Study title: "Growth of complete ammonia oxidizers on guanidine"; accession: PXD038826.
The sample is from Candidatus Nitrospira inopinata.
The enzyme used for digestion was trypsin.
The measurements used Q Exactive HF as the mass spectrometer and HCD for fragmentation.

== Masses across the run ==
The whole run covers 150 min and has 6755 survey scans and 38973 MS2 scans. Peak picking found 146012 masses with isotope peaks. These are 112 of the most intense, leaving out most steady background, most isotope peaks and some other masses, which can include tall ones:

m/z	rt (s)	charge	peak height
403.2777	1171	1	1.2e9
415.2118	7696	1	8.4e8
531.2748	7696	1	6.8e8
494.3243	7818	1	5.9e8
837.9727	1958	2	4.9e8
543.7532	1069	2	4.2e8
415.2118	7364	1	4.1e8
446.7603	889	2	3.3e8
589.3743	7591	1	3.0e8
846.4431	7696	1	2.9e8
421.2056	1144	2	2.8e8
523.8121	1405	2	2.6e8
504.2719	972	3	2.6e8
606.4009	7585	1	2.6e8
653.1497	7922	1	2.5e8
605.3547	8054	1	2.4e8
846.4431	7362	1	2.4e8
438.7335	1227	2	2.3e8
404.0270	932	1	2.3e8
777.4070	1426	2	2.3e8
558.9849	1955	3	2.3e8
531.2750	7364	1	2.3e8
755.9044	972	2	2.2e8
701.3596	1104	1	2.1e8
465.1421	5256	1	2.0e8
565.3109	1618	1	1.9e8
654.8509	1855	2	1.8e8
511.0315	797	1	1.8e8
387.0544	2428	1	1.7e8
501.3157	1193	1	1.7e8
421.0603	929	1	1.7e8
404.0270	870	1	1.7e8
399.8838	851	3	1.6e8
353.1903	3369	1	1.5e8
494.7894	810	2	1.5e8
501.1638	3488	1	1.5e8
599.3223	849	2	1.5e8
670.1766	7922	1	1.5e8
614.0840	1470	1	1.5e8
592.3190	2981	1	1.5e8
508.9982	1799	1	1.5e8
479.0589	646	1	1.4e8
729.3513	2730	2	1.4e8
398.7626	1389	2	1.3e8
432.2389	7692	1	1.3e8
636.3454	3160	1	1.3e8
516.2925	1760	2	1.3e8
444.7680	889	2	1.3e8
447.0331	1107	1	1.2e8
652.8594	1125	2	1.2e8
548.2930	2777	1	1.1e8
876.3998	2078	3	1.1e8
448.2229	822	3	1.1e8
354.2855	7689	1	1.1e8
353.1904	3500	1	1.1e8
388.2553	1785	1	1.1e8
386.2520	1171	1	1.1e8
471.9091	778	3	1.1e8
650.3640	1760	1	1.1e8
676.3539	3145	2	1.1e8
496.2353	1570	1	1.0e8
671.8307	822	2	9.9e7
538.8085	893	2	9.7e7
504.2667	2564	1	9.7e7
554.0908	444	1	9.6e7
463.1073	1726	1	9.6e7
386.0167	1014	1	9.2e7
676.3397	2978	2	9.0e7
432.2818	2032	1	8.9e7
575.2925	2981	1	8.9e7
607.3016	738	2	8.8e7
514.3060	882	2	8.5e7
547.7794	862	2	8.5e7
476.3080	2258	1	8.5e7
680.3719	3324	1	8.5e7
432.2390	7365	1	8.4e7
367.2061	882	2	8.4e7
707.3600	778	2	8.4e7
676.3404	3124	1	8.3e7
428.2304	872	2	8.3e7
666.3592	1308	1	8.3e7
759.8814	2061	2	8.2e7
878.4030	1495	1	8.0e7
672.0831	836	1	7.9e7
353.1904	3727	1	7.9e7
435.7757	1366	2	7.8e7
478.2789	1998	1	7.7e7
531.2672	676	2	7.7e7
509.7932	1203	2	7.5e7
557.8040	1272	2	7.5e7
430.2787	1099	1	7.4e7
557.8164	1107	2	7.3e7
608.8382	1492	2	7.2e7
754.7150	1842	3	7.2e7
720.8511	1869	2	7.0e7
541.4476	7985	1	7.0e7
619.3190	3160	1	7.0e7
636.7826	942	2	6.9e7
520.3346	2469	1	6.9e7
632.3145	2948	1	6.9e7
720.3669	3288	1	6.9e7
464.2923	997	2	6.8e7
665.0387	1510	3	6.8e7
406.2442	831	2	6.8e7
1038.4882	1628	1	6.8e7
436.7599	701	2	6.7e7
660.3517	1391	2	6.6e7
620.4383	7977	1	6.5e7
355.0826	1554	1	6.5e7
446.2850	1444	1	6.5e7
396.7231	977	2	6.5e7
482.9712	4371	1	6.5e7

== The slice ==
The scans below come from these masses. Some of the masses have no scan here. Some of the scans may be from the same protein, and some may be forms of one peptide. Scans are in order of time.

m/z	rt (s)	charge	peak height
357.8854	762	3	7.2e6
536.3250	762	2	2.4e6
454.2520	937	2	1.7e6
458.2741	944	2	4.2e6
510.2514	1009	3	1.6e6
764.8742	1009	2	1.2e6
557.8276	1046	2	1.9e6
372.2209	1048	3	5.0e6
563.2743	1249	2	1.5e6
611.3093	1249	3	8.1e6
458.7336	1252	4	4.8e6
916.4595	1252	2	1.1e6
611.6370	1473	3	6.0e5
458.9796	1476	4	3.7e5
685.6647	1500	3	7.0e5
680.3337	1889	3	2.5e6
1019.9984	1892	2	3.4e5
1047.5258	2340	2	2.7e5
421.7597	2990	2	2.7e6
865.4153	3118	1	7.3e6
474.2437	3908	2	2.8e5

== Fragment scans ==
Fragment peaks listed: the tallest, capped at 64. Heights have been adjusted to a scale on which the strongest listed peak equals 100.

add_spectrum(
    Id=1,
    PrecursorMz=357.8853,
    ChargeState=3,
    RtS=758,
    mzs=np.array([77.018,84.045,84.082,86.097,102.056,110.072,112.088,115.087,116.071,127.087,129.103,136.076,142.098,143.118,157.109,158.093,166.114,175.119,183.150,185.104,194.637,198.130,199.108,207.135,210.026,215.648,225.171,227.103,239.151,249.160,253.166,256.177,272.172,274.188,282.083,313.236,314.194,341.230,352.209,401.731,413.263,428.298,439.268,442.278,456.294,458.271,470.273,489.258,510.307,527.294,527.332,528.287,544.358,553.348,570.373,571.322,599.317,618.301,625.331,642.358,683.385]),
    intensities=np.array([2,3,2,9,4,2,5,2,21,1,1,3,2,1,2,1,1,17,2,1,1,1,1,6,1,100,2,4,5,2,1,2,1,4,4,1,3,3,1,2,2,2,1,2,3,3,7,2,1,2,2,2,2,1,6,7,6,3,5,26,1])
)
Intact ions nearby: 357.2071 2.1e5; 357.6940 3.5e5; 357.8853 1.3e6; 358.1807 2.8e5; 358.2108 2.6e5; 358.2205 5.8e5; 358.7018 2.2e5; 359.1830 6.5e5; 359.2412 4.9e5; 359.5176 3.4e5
Fragment annotation:
y(1)	175.119
y(2)++	166.114
y(3)++	215.648
y(7)++	401.731
y(8)++	458.271
b(4)	456.294
b(5)	527.332
b(6)	642.358
y(1)-H2O	157.109
y(1)-NH3	158.093
y(2)-NH3	314.194
y(3)-NH3	413.263
y(3)-NH3++	207.135
y(4)-NH3	528.287
b(2)-NH3	253.166
b(2)-NH3++	127.087
b(4)-NH3	439.268
b(5)-NH3	510.307
b(6)-NH3	625.331
a(4)	428.298
precursor-NH3+++	352.209
internal-VR	256.177
immonium L/I	86.097
immonium R-NH3	112.088
Ranked matches:
1. RLSVADVRR 0.99

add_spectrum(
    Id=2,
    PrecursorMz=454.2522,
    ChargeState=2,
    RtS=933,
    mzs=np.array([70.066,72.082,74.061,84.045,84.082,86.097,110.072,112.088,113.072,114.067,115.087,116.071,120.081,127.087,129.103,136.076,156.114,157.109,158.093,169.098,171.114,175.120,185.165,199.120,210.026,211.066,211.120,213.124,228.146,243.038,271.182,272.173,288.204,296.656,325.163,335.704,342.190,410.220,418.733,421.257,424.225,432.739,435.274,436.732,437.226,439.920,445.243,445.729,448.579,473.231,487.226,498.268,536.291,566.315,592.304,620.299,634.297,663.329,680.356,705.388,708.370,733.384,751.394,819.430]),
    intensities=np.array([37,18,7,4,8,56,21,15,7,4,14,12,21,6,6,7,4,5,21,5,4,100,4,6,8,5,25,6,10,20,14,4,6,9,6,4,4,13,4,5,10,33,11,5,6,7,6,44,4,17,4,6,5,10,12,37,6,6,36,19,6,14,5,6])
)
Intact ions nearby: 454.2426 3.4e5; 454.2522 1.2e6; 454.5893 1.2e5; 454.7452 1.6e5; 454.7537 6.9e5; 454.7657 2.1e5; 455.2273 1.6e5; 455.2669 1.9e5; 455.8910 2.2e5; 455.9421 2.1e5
Fragment annotation:
y(1)	175.120
y(2)	288.204
y(3)	435.274
y(4)	566.315
y(5)	680.356
y(6)++	418.733
b(2)	228.146
b(3)	342.190
b(4)	473.231
b(5)	620.299
b(6)	733.384
y(1)-H2O	157.109
y(1)-NH3	158.093
y(5)-NH3	663.329
y(6)-NH3	819.430
y(6)-NH3++	410.220
b(2)-NH3	211.120
b(3)-NH3	325.163
a(5)	592.304
a(6)	705.388
precursor-H2O++	445.243
immonium L/I	86.097
immonium R-NH3	112.088
immonium F	120.081
Ranked matches:
1. ARNMFIR 0.99

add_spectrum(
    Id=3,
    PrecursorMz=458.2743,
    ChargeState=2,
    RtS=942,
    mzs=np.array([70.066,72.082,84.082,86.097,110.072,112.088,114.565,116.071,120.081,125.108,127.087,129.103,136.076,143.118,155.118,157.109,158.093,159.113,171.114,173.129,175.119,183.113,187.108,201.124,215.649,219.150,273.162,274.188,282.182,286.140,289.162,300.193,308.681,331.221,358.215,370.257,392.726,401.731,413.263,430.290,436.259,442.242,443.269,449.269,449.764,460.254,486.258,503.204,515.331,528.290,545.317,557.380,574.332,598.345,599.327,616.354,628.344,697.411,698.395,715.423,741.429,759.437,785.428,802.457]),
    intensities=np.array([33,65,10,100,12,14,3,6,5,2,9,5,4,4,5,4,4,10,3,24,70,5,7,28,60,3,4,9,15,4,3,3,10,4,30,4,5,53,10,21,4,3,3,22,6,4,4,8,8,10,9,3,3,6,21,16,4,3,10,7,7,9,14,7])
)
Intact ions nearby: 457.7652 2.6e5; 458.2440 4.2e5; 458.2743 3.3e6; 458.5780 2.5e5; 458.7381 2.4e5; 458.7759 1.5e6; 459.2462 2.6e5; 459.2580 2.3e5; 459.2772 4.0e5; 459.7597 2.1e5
Compared with scan 1, the neutral mass is about 156.10 Da lighter. Shared peaks include scan 1's y(1) and y(7)++. Shifted by that mass: scan 1's b(4) to 300.193 (b(3) here), b(6) to 486.258 (b(5) here).
Fragment annotation:
y(1)	175.119
y(2)	331.221
y(3)	430.290
y(4)	545.317
y(4)++	273.162
y(5)	616.354
y(5)++	308.681
y(6)	715.423
y(6)++	358.215
y(7)	802.457
y(7)++	401.731
b(2)	201.124
b(3)	300.193
b(5)	486.258
b(7)	741.429
y(1)-H2O	157.109
y(1)-NH3	158.093
y(3)-NH3	413.263
y(4)-NH3	528.290
y(5)-H2O	598.345
y(5)-NH3	599.327
y(6)-H2O	697.411
y(6)-NH3	698.395
y(7)-NH3	785.428
y(7)-H2O++	392.726
b(2)-H2O	183.113
b(3)-H2O	282.182
a(2)	173.129
precursor-H2O++	449.269
precursor-NH3++	449.764
internal-VA-CO	143.118
internal-SV-CO	159.113
internal-VA	171.114
internal-SV	187.108
internal-VAD	286.140
internal-ADVR	442.242
immonium V	72.082
immonium L/I	86.097
immonium R-NH3	112.088
Ranked matches:
1. LSVADVRR 0.99

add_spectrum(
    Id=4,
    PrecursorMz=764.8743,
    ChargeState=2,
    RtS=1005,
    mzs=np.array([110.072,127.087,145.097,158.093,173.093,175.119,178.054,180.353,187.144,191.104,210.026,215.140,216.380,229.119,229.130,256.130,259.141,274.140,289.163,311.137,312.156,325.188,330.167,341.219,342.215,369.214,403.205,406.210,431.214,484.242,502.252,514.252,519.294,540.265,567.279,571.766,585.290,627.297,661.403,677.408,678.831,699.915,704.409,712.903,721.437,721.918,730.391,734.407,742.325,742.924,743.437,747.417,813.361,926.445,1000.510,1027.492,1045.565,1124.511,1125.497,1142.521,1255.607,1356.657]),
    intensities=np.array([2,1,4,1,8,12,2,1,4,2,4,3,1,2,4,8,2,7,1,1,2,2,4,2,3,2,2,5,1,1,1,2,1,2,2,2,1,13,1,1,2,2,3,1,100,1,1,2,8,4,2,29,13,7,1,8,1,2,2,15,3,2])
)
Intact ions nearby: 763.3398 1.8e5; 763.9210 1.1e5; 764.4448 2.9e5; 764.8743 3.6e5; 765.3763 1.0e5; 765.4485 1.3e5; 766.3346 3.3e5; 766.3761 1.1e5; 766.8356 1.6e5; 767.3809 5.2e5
Fragment annotation:
y(1)	175.119
y(2)	289.163
y(3)	403.205
y(4)	540.265
y(5)	627.297
y(6)	742.325
y(7)	813.361
y(8)	926.445
y(9)	1027.492
y(9)++	514.252
y(10)	1142.521
y(10)++	571.766
y(11)	1255.607
y(12)	1356.657
y(12)++	678.831
b(2)	173.093
b(3)	274.140
b(5)	502.252
y(1)-NH3	158.093
y(10)-H2O	1124.511
y(10)-NH3	1125.497
b(3)-H2O	256.130
b(4)-H2O	369.214
b(5)-H2O	484.242
b(6)-H2O	585.290
a(2)	145.097
internal-TID-H2O	312.156
internal-TID	330.167
internal-TIDT	431.214
immonium H	110.072
Ranked matches:
1. TATIDTLADSHNNR 0.99

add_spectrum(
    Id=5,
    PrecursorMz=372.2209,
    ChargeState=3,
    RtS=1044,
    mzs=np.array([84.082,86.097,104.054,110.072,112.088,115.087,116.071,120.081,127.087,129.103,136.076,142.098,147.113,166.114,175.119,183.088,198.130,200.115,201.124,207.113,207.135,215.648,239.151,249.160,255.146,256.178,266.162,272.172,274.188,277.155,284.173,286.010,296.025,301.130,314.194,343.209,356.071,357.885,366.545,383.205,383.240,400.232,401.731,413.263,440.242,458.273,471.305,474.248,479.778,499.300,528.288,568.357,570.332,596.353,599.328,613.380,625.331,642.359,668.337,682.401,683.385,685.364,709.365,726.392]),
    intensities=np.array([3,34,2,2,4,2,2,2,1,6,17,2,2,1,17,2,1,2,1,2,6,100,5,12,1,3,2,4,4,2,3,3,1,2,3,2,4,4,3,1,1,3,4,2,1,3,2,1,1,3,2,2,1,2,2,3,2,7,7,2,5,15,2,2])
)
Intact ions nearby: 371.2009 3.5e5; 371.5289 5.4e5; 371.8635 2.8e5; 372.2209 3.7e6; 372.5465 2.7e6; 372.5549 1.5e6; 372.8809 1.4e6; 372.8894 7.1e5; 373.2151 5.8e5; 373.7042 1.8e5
Relative to scan 1, this peptide measures about 43.01 Da heavier. The peaks in common include that scan's y(1), y(2)++, y(3)++, y(7)++ and y(8)++. Shifted by that mass: that scan's b(4) to 499.300, b(5) to 570.332, b(6) to 685.364.
Fragment annotation:
y(1)	175.119
y(2)++	166.114
y(3)++	215.648
y(7)++	401.731
y(8)++	458.273
b(1)	200.115
b(3)	400.232
b(4)	499.300
b(5)	570.332
b(6)	685.364
y(2)-NH3	314.194
y(3)-NH3	413.263
y(3)-NH3++	207.135
y(4)-NH3	528.288
y(5)-NH3	599.328
b(3)-NH3	383.205
b(5)-NH3++	277.155
b(6)-NH3	668.337
a(4)	471.305
precursor-NH3+++	366.545
internal-LS	201.124
internal-VR	256.178
immonium L/I	86.097
immonium R-NH3	112.088
Ranked matches:
1. (carb)-RLSVADVRR 0.85

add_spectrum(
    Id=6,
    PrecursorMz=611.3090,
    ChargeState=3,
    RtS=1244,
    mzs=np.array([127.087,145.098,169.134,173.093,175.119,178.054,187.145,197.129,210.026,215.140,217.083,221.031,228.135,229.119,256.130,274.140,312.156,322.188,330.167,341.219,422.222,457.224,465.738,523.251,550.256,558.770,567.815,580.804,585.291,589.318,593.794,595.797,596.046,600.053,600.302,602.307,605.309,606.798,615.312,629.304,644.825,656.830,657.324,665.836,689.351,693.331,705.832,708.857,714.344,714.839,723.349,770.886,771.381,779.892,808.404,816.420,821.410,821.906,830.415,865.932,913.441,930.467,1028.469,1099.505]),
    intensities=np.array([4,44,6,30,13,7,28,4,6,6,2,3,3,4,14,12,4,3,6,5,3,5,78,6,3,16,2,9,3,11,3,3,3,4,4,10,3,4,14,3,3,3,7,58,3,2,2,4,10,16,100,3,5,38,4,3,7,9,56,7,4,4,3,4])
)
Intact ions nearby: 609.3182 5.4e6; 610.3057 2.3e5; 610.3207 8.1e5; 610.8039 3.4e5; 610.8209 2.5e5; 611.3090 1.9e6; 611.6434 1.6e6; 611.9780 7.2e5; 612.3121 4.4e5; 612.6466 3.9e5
Against scan 4, the neutral mass is about 303.17 Da heavier. Recurring here: scan 4's b(2), b(3) and y(1). Moved by the same mass, divided by the ion's charge: scan 4's y(5) to 930.467 (y(7) here), y(9)++ to 665.836 (y(11)++ here), y(10)++ to 723.349 (y(12)++ here), y(12)++ to 830.415 (y(14)++ here).
Fragment annotation:
y(1)	175.119
y(2)	322.188
y(6)++	422.222
y(7)	930.467
y(7)++	465.738
y(8)++	523.251
y(9)++	558.770
y(10)++	615.312
y(11)++	665.836
y(12)++	723.349
y(13)++	779.892
y(14)++	830.415
y(15)++	865.932
b(2)	173.093
b(3)	274.140
y(5)-NH3	689.351
y(7)-NH3	913.441
y(7)-NH3++	457.224
y(8)-NH3	1028.469
y(9)-NH3	1099.505
y(9)-NH3++	550.256
y(10)-NH3++	606.798
y(11)-H2O++	656.830
y(11)-NH3++	657.324
y(12)-H2O++	714.344
y(12)-NH3++	714.839
y(13)-H2O++	770.886
y(13)-NH3++	771.381
y(14)-H2O++	821.410
y(14)-NH3++	821.906
b(3)-H2O	256.130
b(6)-H2O	585.291
a(2)	145.098
precursor-H2O+++	605.309
internal-TI-CO	187.145
internal-TI-H2O	197.129
internal-TI	215.140
internal-DT	217.083
internal-ID	229.119
internal-TID-H2O	312.156
internal-TID	330.167
Ranked matches:
1. TATIDTLADSHNNRFR 0.99

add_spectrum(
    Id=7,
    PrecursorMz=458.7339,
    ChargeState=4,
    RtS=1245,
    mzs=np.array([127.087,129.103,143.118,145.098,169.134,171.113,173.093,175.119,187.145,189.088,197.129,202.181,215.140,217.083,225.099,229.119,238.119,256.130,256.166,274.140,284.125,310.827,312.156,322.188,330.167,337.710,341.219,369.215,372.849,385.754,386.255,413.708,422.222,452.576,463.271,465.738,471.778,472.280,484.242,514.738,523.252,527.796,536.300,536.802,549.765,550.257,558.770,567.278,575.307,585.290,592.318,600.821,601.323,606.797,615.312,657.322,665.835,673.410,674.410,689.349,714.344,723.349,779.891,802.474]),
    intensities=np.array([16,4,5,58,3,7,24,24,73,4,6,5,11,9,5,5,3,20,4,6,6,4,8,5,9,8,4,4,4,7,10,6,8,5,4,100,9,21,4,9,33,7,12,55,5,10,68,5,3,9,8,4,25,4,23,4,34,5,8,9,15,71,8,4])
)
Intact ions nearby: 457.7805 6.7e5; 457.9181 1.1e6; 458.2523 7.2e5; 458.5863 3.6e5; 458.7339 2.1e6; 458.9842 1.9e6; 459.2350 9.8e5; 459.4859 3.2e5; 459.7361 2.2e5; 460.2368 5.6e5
Same neutral mass as scan 6, at another charge and at about the same time. Shared peaks include scan 6's y(6)++, y(7)++, y(8)++, y(9)++, y(10)++, y(11)++, y(12)++ and y(13)++.
Fragment annotation:
y(1)	175.119
y(2)	322.188
y(6)++	422.222
y(7)++	465.738
y(7)+++	310.827
y(8)++	523.252
y(9)++	558.770
y(9)+++	372.849
y(10)++	615.312
y(11)++	665.835
y(12)++	723.349
y(13)++	779.891
b(2)	173.093
b(3)	274.140
y(4)-NH3	575.307
y(5)-NH3	689.349
y(6)-NH3++	413.708
y(8)-NH3++	514.738
y(9)-H2O++	549.765
y(9)-NH3++	550.257
y(10)-NH3++	606.797
y(11)-NH3++	657.322
y(12)-H2O++	714.344
b(3)-H2O	256.130
b(4)-H2O	369.215
b(5)-H2O	484.242
b(6)-H2O	585.290
a(2)	145.098
internal-TI-CO	187.145
internal-DT-CO	189.088
internal-TI-H2O	197.129
internal-TI	215.140
internal-DT	217.083
internal-SH	225.099
internal-ID	229.119
internal-TID-H2O	312.156
internal-TID	330.167
Ranked matches:
1. TATIDTLADSHNNRFR 0.99

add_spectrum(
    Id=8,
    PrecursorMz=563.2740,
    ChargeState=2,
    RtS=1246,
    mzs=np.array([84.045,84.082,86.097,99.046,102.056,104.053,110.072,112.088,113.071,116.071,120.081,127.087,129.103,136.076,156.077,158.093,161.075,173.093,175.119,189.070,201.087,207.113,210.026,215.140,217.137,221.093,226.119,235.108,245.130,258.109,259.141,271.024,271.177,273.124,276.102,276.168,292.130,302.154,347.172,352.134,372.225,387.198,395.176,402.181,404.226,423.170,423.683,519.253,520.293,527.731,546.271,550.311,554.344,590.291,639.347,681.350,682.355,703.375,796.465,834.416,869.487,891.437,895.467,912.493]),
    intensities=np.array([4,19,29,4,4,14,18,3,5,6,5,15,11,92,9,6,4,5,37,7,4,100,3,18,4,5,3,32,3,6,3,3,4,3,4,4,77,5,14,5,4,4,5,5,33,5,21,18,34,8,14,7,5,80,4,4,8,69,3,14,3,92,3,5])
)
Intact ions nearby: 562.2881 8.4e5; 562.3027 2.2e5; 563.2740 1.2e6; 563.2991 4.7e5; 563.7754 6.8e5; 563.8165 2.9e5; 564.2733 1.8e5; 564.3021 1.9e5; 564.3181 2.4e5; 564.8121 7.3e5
Fragment annotation:
y(1)	175.119
y(2)	276.168
y(3)	404.226
y(4)	519.253
y(5)	590.291
y(6)	703.375
y(7)	834.416
y(8)	891.437
b(2)	235.108
b(3)	292.130
b(4)	423.170
y(1)-NH3	158.093
y(2)-NH3	259.141
y(3)-NH3	387.198
a(2)	207.113
a(4)	395.176
internal-GM-CO	161.075
internal-GM	189.070
internal-YG	221.093
internal-GMI	302.154
internal-YGM	352.134
immonium Q-NH3	84.045
immonium L/I	86.097
immonium M	104.053
immonium R-NH3	112.088
immonium Y	136.076
Ranked matches:
1. AYGMIADQTR 0.99

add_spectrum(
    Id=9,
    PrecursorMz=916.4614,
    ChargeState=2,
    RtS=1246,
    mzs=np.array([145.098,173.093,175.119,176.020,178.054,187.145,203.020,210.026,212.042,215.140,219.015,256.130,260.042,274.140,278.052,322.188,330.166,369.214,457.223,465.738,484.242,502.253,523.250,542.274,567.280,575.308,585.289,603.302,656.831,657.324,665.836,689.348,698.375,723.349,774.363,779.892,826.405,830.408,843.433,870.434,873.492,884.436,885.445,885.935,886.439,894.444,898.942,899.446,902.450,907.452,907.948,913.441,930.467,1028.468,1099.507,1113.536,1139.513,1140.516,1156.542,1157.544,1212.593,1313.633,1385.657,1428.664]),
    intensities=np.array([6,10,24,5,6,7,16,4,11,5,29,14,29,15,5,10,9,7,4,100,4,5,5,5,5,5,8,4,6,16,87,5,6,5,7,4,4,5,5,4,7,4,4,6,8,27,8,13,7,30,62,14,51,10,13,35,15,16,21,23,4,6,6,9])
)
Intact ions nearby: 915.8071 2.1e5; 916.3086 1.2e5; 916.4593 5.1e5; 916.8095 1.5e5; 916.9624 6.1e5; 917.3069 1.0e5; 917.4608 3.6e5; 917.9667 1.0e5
Same neutral mass as scan 7, in a different charge state and at about the same time. Shared peaks include that scan's b(2), b(3), y(1), y(2), y(8)++, y(11)++, y(12)++ and y(13)++.
Fragment annotation:
y(1)	175.119
y(2)	322.188
y(6)	843.433
y(7)	930.467
y(8)++	523.250
y(11)++	665.836
y(12)++	723.349
y(13)++	779.892
y(14)++	830.408
b(2)	173.093
b(3)	274.140
b(5)	502.253
b(6)	603.302
b(9)	902.450
y(4)-NH3	575.308
y(5)-NH3	689.348
y(6)-NH3	826.405
y(7)-NH3	913.441
y(8)-NH3	1028.468
y(9)-NH3	1099.507
y(10)-NH3	1212.593
y(11)-NH3	1313.633
y(11)-H2O++	656.831
y(11)-NH3++	657.324
y(12)-NH3	1428.664
b(3)-H2O	256.130
b(4)-H2O	369.214
b(5)-H2O	484.242
b(6)-H2O	585.289
b(7)-H2O	698.375
b(9)-H2O	884.436
a(2)	145.098
precursor-H2O++	907.452
precursor-NH3++	907.948
internal-TI-CO	187.145
internal-TI	215.140
internal-TID	330.166
b(9)-H2O M+1	885.445
Ranked matches:
1. TATIDTLADSHNNRFR 0.99

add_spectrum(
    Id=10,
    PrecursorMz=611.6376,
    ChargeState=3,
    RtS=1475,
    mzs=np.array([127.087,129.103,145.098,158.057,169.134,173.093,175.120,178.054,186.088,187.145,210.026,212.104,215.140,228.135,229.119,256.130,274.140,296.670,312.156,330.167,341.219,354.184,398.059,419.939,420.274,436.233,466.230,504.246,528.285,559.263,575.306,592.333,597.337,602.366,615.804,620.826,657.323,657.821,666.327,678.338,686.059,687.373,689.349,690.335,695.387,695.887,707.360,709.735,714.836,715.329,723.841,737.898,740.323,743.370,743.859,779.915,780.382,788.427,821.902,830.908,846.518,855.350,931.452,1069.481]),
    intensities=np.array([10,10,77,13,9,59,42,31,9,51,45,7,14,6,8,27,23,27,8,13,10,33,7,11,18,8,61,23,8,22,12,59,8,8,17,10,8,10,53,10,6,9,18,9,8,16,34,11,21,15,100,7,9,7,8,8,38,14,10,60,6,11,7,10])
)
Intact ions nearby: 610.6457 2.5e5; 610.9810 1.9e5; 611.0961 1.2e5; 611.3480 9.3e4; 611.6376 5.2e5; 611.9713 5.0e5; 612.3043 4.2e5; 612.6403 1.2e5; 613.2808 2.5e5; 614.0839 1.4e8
Compared with scan 9, the neutral mass is about 0.98 Da heavier. The peaks in common include scan 9's b(2), b(3) and y(1). Shifted by that mass, divided by the ion's charge: that scan's y(7) to 931.452, y(11)++ to 666.327, y(12)++ to 723.841, y(13)++ to 780.382, y(14)++ to 830.908.
Fragment annotation:
y(1)	175.120
y(4)	592.333
y(4)++	296.670
y(5)	707.360
y(5)++	354.184
y(7)	931.452
y(7)++	466.230
y(9)++	559.263
y(10)++	615.804
y(11)++	666.327
y(12)++	723.841
y(13)++	780.382
y(14)++	830.908
b(2)	173.093
b(3)	274.140
y(4)-NH3	575.306
y(5)-NH3	690.335
y(11)-H2O++	657.323
y(11)-NH3++	657.821
y(12)-H2O++	714.836
y(12)-NH3++	715.329
y(14)-H2O++	821.902
b(3)-H2O	256.130
a(2)	145.098
internal-TI-CO	187.145
internal-TI	215.140
internal-ID	229.119
internal-TID-H2O	312.156
internal-TID	330.167
Ranked matches:
1. TATIDTLADSHN(deam)NRFR 0.99

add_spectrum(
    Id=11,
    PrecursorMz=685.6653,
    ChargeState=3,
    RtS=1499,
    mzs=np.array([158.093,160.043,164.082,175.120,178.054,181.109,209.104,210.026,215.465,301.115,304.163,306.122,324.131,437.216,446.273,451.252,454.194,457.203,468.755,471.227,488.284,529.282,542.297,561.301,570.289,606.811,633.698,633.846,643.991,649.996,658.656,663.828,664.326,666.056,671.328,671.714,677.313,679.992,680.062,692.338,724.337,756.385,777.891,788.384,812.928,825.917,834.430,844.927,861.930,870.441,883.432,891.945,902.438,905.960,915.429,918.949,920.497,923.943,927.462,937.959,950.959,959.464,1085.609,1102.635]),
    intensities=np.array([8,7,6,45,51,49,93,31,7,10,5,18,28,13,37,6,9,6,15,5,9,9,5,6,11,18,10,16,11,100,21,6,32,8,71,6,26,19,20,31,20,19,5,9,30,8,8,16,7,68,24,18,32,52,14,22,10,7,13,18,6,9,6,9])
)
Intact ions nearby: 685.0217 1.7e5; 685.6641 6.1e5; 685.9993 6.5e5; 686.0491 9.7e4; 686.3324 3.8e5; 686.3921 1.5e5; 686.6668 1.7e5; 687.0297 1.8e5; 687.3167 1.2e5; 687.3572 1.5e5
Fragment annotation:
y(1)	175.120
y(4)	446.273
y(5)	561.301
y(12)++	724.337
y(15)++	923.943
y(16)++	959.464
b(2)	209.104
b(3)	324.131
b(4)	437.216
y(1)-NH3	158.093
y(12)-CH4SO++	692.338
y(15)-CH4SO++	891.945
y(15)-NH3++	915.429
y(16)-CH4SO++	927.462
b(3)-H2O	306.122
a(2)	181.109
precursor-NH3+++	679.992
Ranked matches:
1. HADLK(carb)GFM(ox)YSREDVTAR 0.85

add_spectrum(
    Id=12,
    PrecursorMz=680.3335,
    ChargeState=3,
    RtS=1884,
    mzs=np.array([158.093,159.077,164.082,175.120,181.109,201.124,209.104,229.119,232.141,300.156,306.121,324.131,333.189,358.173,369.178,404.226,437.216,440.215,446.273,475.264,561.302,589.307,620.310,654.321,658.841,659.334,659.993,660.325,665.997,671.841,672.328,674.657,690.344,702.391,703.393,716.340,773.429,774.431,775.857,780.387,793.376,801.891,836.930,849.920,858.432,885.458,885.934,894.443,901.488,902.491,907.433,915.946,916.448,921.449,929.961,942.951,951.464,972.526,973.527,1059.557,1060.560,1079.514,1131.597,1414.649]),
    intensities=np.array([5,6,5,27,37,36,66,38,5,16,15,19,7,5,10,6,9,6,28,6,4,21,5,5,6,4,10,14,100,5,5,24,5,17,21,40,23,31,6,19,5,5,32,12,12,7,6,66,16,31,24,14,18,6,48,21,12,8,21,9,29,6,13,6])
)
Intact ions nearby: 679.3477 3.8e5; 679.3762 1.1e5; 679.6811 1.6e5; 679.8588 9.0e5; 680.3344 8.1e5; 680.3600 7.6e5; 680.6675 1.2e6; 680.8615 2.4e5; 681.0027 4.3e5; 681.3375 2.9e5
Compared with scan 11, this peptide measures about 16.00 Da lighter. Shared peaks include that scan's b(2), b(3), b(4), y(1), y(4) and y(5). Shifted by that mass, divided by the ion's charge: that scan's y(12)++ to 716.340, y(15)++ to 915.946, y(16)++ to 951.464.
Fragment annotation:
y(1)	175.120
y(4)	446.273
y(5)	561.302
y(6)	690.344
y(12)++	716.340
y(13)++	801.891
y(14)++	858.432
y(15)++	915.946
y(16)++	951.464
b(2)	209.104
b(3)	324.131
b(4)	437.216
y(1)-NH3	158.093
y(6)-H2O	672.328
y(8)-NH3	916.448
y(9)-NH3	1079.514
y(12)-NH3	1414.649
y(13)-NH3++	793.376
y(14)-NH3++	849.920
y(15)-NH3++	907.433
y(16)-NH3++	942.951
b(3)-H2O	306.121
a(2)	181.109
precursor-NH3+++	674.657
internal-ADL	300.156
Ranked matches:
1. HADLK(carb)GFMYSREDVTAR 0.90

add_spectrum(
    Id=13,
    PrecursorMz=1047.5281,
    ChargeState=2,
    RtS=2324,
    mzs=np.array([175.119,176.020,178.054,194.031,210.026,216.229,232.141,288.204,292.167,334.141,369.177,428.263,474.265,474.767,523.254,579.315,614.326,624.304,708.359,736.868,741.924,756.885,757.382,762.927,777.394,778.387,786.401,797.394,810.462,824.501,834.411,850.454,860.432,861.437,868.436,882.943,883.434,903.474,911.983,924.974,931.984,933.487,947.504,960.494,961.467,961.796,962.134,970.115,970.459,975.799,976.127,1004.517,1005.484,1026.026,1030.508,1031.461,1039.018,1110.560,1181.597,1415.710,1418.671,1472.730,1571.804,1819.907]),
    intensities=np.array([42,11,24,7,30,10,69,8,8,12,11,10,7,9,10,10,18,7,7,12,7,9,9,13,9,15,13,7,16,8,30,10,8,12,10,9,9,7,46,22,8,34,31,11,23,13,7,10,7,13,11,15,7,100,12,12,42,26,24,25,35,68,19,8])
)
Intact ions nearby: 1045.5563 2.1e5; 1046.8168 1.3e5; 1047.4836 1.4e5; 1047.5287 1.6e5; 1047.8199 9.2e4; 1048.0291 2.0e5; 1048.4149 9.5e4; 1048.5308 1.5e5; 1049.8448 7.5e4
Fragment annotation: no assignments
Ranked matches: unknown

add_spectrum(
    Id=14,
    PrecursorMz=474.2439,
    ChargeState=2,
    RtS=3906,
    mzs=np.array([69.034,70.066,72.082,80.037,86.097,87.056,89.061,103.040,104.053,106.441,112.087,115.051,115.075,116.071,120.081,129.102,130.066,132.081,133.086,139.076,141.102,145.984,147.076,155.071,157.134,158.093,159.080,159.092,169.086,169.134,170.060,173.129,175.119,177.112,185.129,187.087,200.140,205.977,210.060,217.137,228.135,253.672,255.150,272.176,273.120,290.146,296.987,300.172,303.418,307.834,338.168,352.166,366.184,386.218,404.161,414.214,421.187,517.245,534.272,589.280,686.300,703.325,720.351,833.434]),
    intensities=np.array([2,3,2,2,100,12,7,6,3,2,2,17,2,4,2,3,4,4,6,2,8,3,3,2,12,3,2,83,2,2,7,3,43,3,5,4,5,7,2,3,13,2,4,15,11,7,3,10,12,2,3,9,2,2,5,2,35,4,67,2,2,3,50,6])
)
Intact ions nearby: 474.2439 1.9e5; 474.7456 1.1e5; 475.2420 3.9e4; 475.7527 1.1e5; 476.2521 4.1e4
Fragment annotation:
y(1)	175.119
y(2)	290.146
y(3)	421.187
y(4)	534.272
y(5)	720.351
y(6)	833.434
b(1)	115.051
b(2)	228.135
b(3)	414.214
y(1)-NH3	158.093
y(2)-NH3	273.120
y(3)-NH3	404.161
y(4)-NH3	517.245
y(5)-NH3	703.325
y(5)-NH3++	352.166
a(1)	87.056
a(2)	200.140
a(3)	386.218
internal-LW-CO	272.176
internal-LW	300.172
immonium L/I	86.097
immonium M	104.053
immonium R-NH3	112.087
immonium W	159.092
Ranked matches:
1. (carb)-ALWLMDR 0.90

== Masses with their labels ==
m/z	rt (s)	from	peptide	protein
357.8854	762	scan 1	RLSVADVRR	prcA
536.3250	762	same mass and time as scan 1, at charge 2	RLSVADVRR	prcA
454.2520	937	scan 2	ARNMFIR	Uncharacterized protein (A0A0S4KPZ9)
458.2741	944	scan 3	LSVADVRR	prcA
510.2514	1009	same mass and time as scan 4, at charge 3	TATIDTLADSHNNR	Uncharacterized protein (A0A0S4KPZ9)
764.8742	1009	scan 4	TATIDTLADSHNNR	Uncharacterized protein (A0A0S4KPZ9)
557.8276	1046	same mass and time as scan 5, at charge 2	(carb)-RLSVADVRR	prcA
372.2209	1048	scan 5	(carb)-RLSVADVRR	prcA
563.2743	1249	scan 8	AYGMIADQTR	CRISPR type III-associated protein domain-containing protein (A0A0S4KPU5)
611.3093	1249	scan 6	TATIDTLADSHNNRFR	Uncharacterized protein (A0A0S4KPZ9)
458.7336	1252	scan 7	TATIDTLADSHNNRFR	Uncharacterized protein (A0A0S4KPZ9)
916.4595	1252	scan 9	TATIDTLADSHNNRFR	Uncharacterized protein (A0A0S4KPZ9)
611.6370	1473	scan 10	TATIDTLADSHN(deam)NRFR	Uncharacterized protein (A0A0S4KPZ9)
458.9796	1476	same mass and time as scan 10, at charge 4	TATIDTLADSHN(deam)NRFR	Uncharacterized protein (A0A0S4KPZ9)
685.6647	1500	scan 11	HADLK(carb)GFM(ox)YSREDVTAR	prcA
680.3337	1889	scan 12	HADLK(carb)GFMYSREDVTAR	prcA
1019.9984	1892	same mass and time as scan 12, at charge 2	HADLK(carb)GFMYSREDVTAR	prcA
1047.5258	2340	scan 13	no label	-
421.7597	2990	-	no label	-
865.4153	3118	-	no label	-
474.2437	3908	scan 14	(carb)-ALWLMDR	CRISPR type III-associated protein domain-containing protein (A0A0S4KPU5)

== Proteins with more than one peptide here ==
- Scans 1, 3, 5, 11 and 12: 3 peptides of Proteasome subunit alpha (prcA, A0A0S4L2E2, Candidatus Nitrospira). These scans cover residues 81-97 and 216-224 of its 228 residues.
- Scans 2, 4, 6, 7, 9 and 10: 3 peptides of Uncharacterized protein (NITINOP_0400, A0A0S4KPZ9, Candidatus Nitrospira). These scans cover residues 71-86 and 296-302 of its 338 residues.
- Scans 8 and 14: 2 peptides of CRISPR type III-associated protein domain-containing protein (NITINOP_1046, A0A0S4KPU5, Candidatus Nitrospira). These scans cover residues 166-172 and 347-356 of its 374 residues.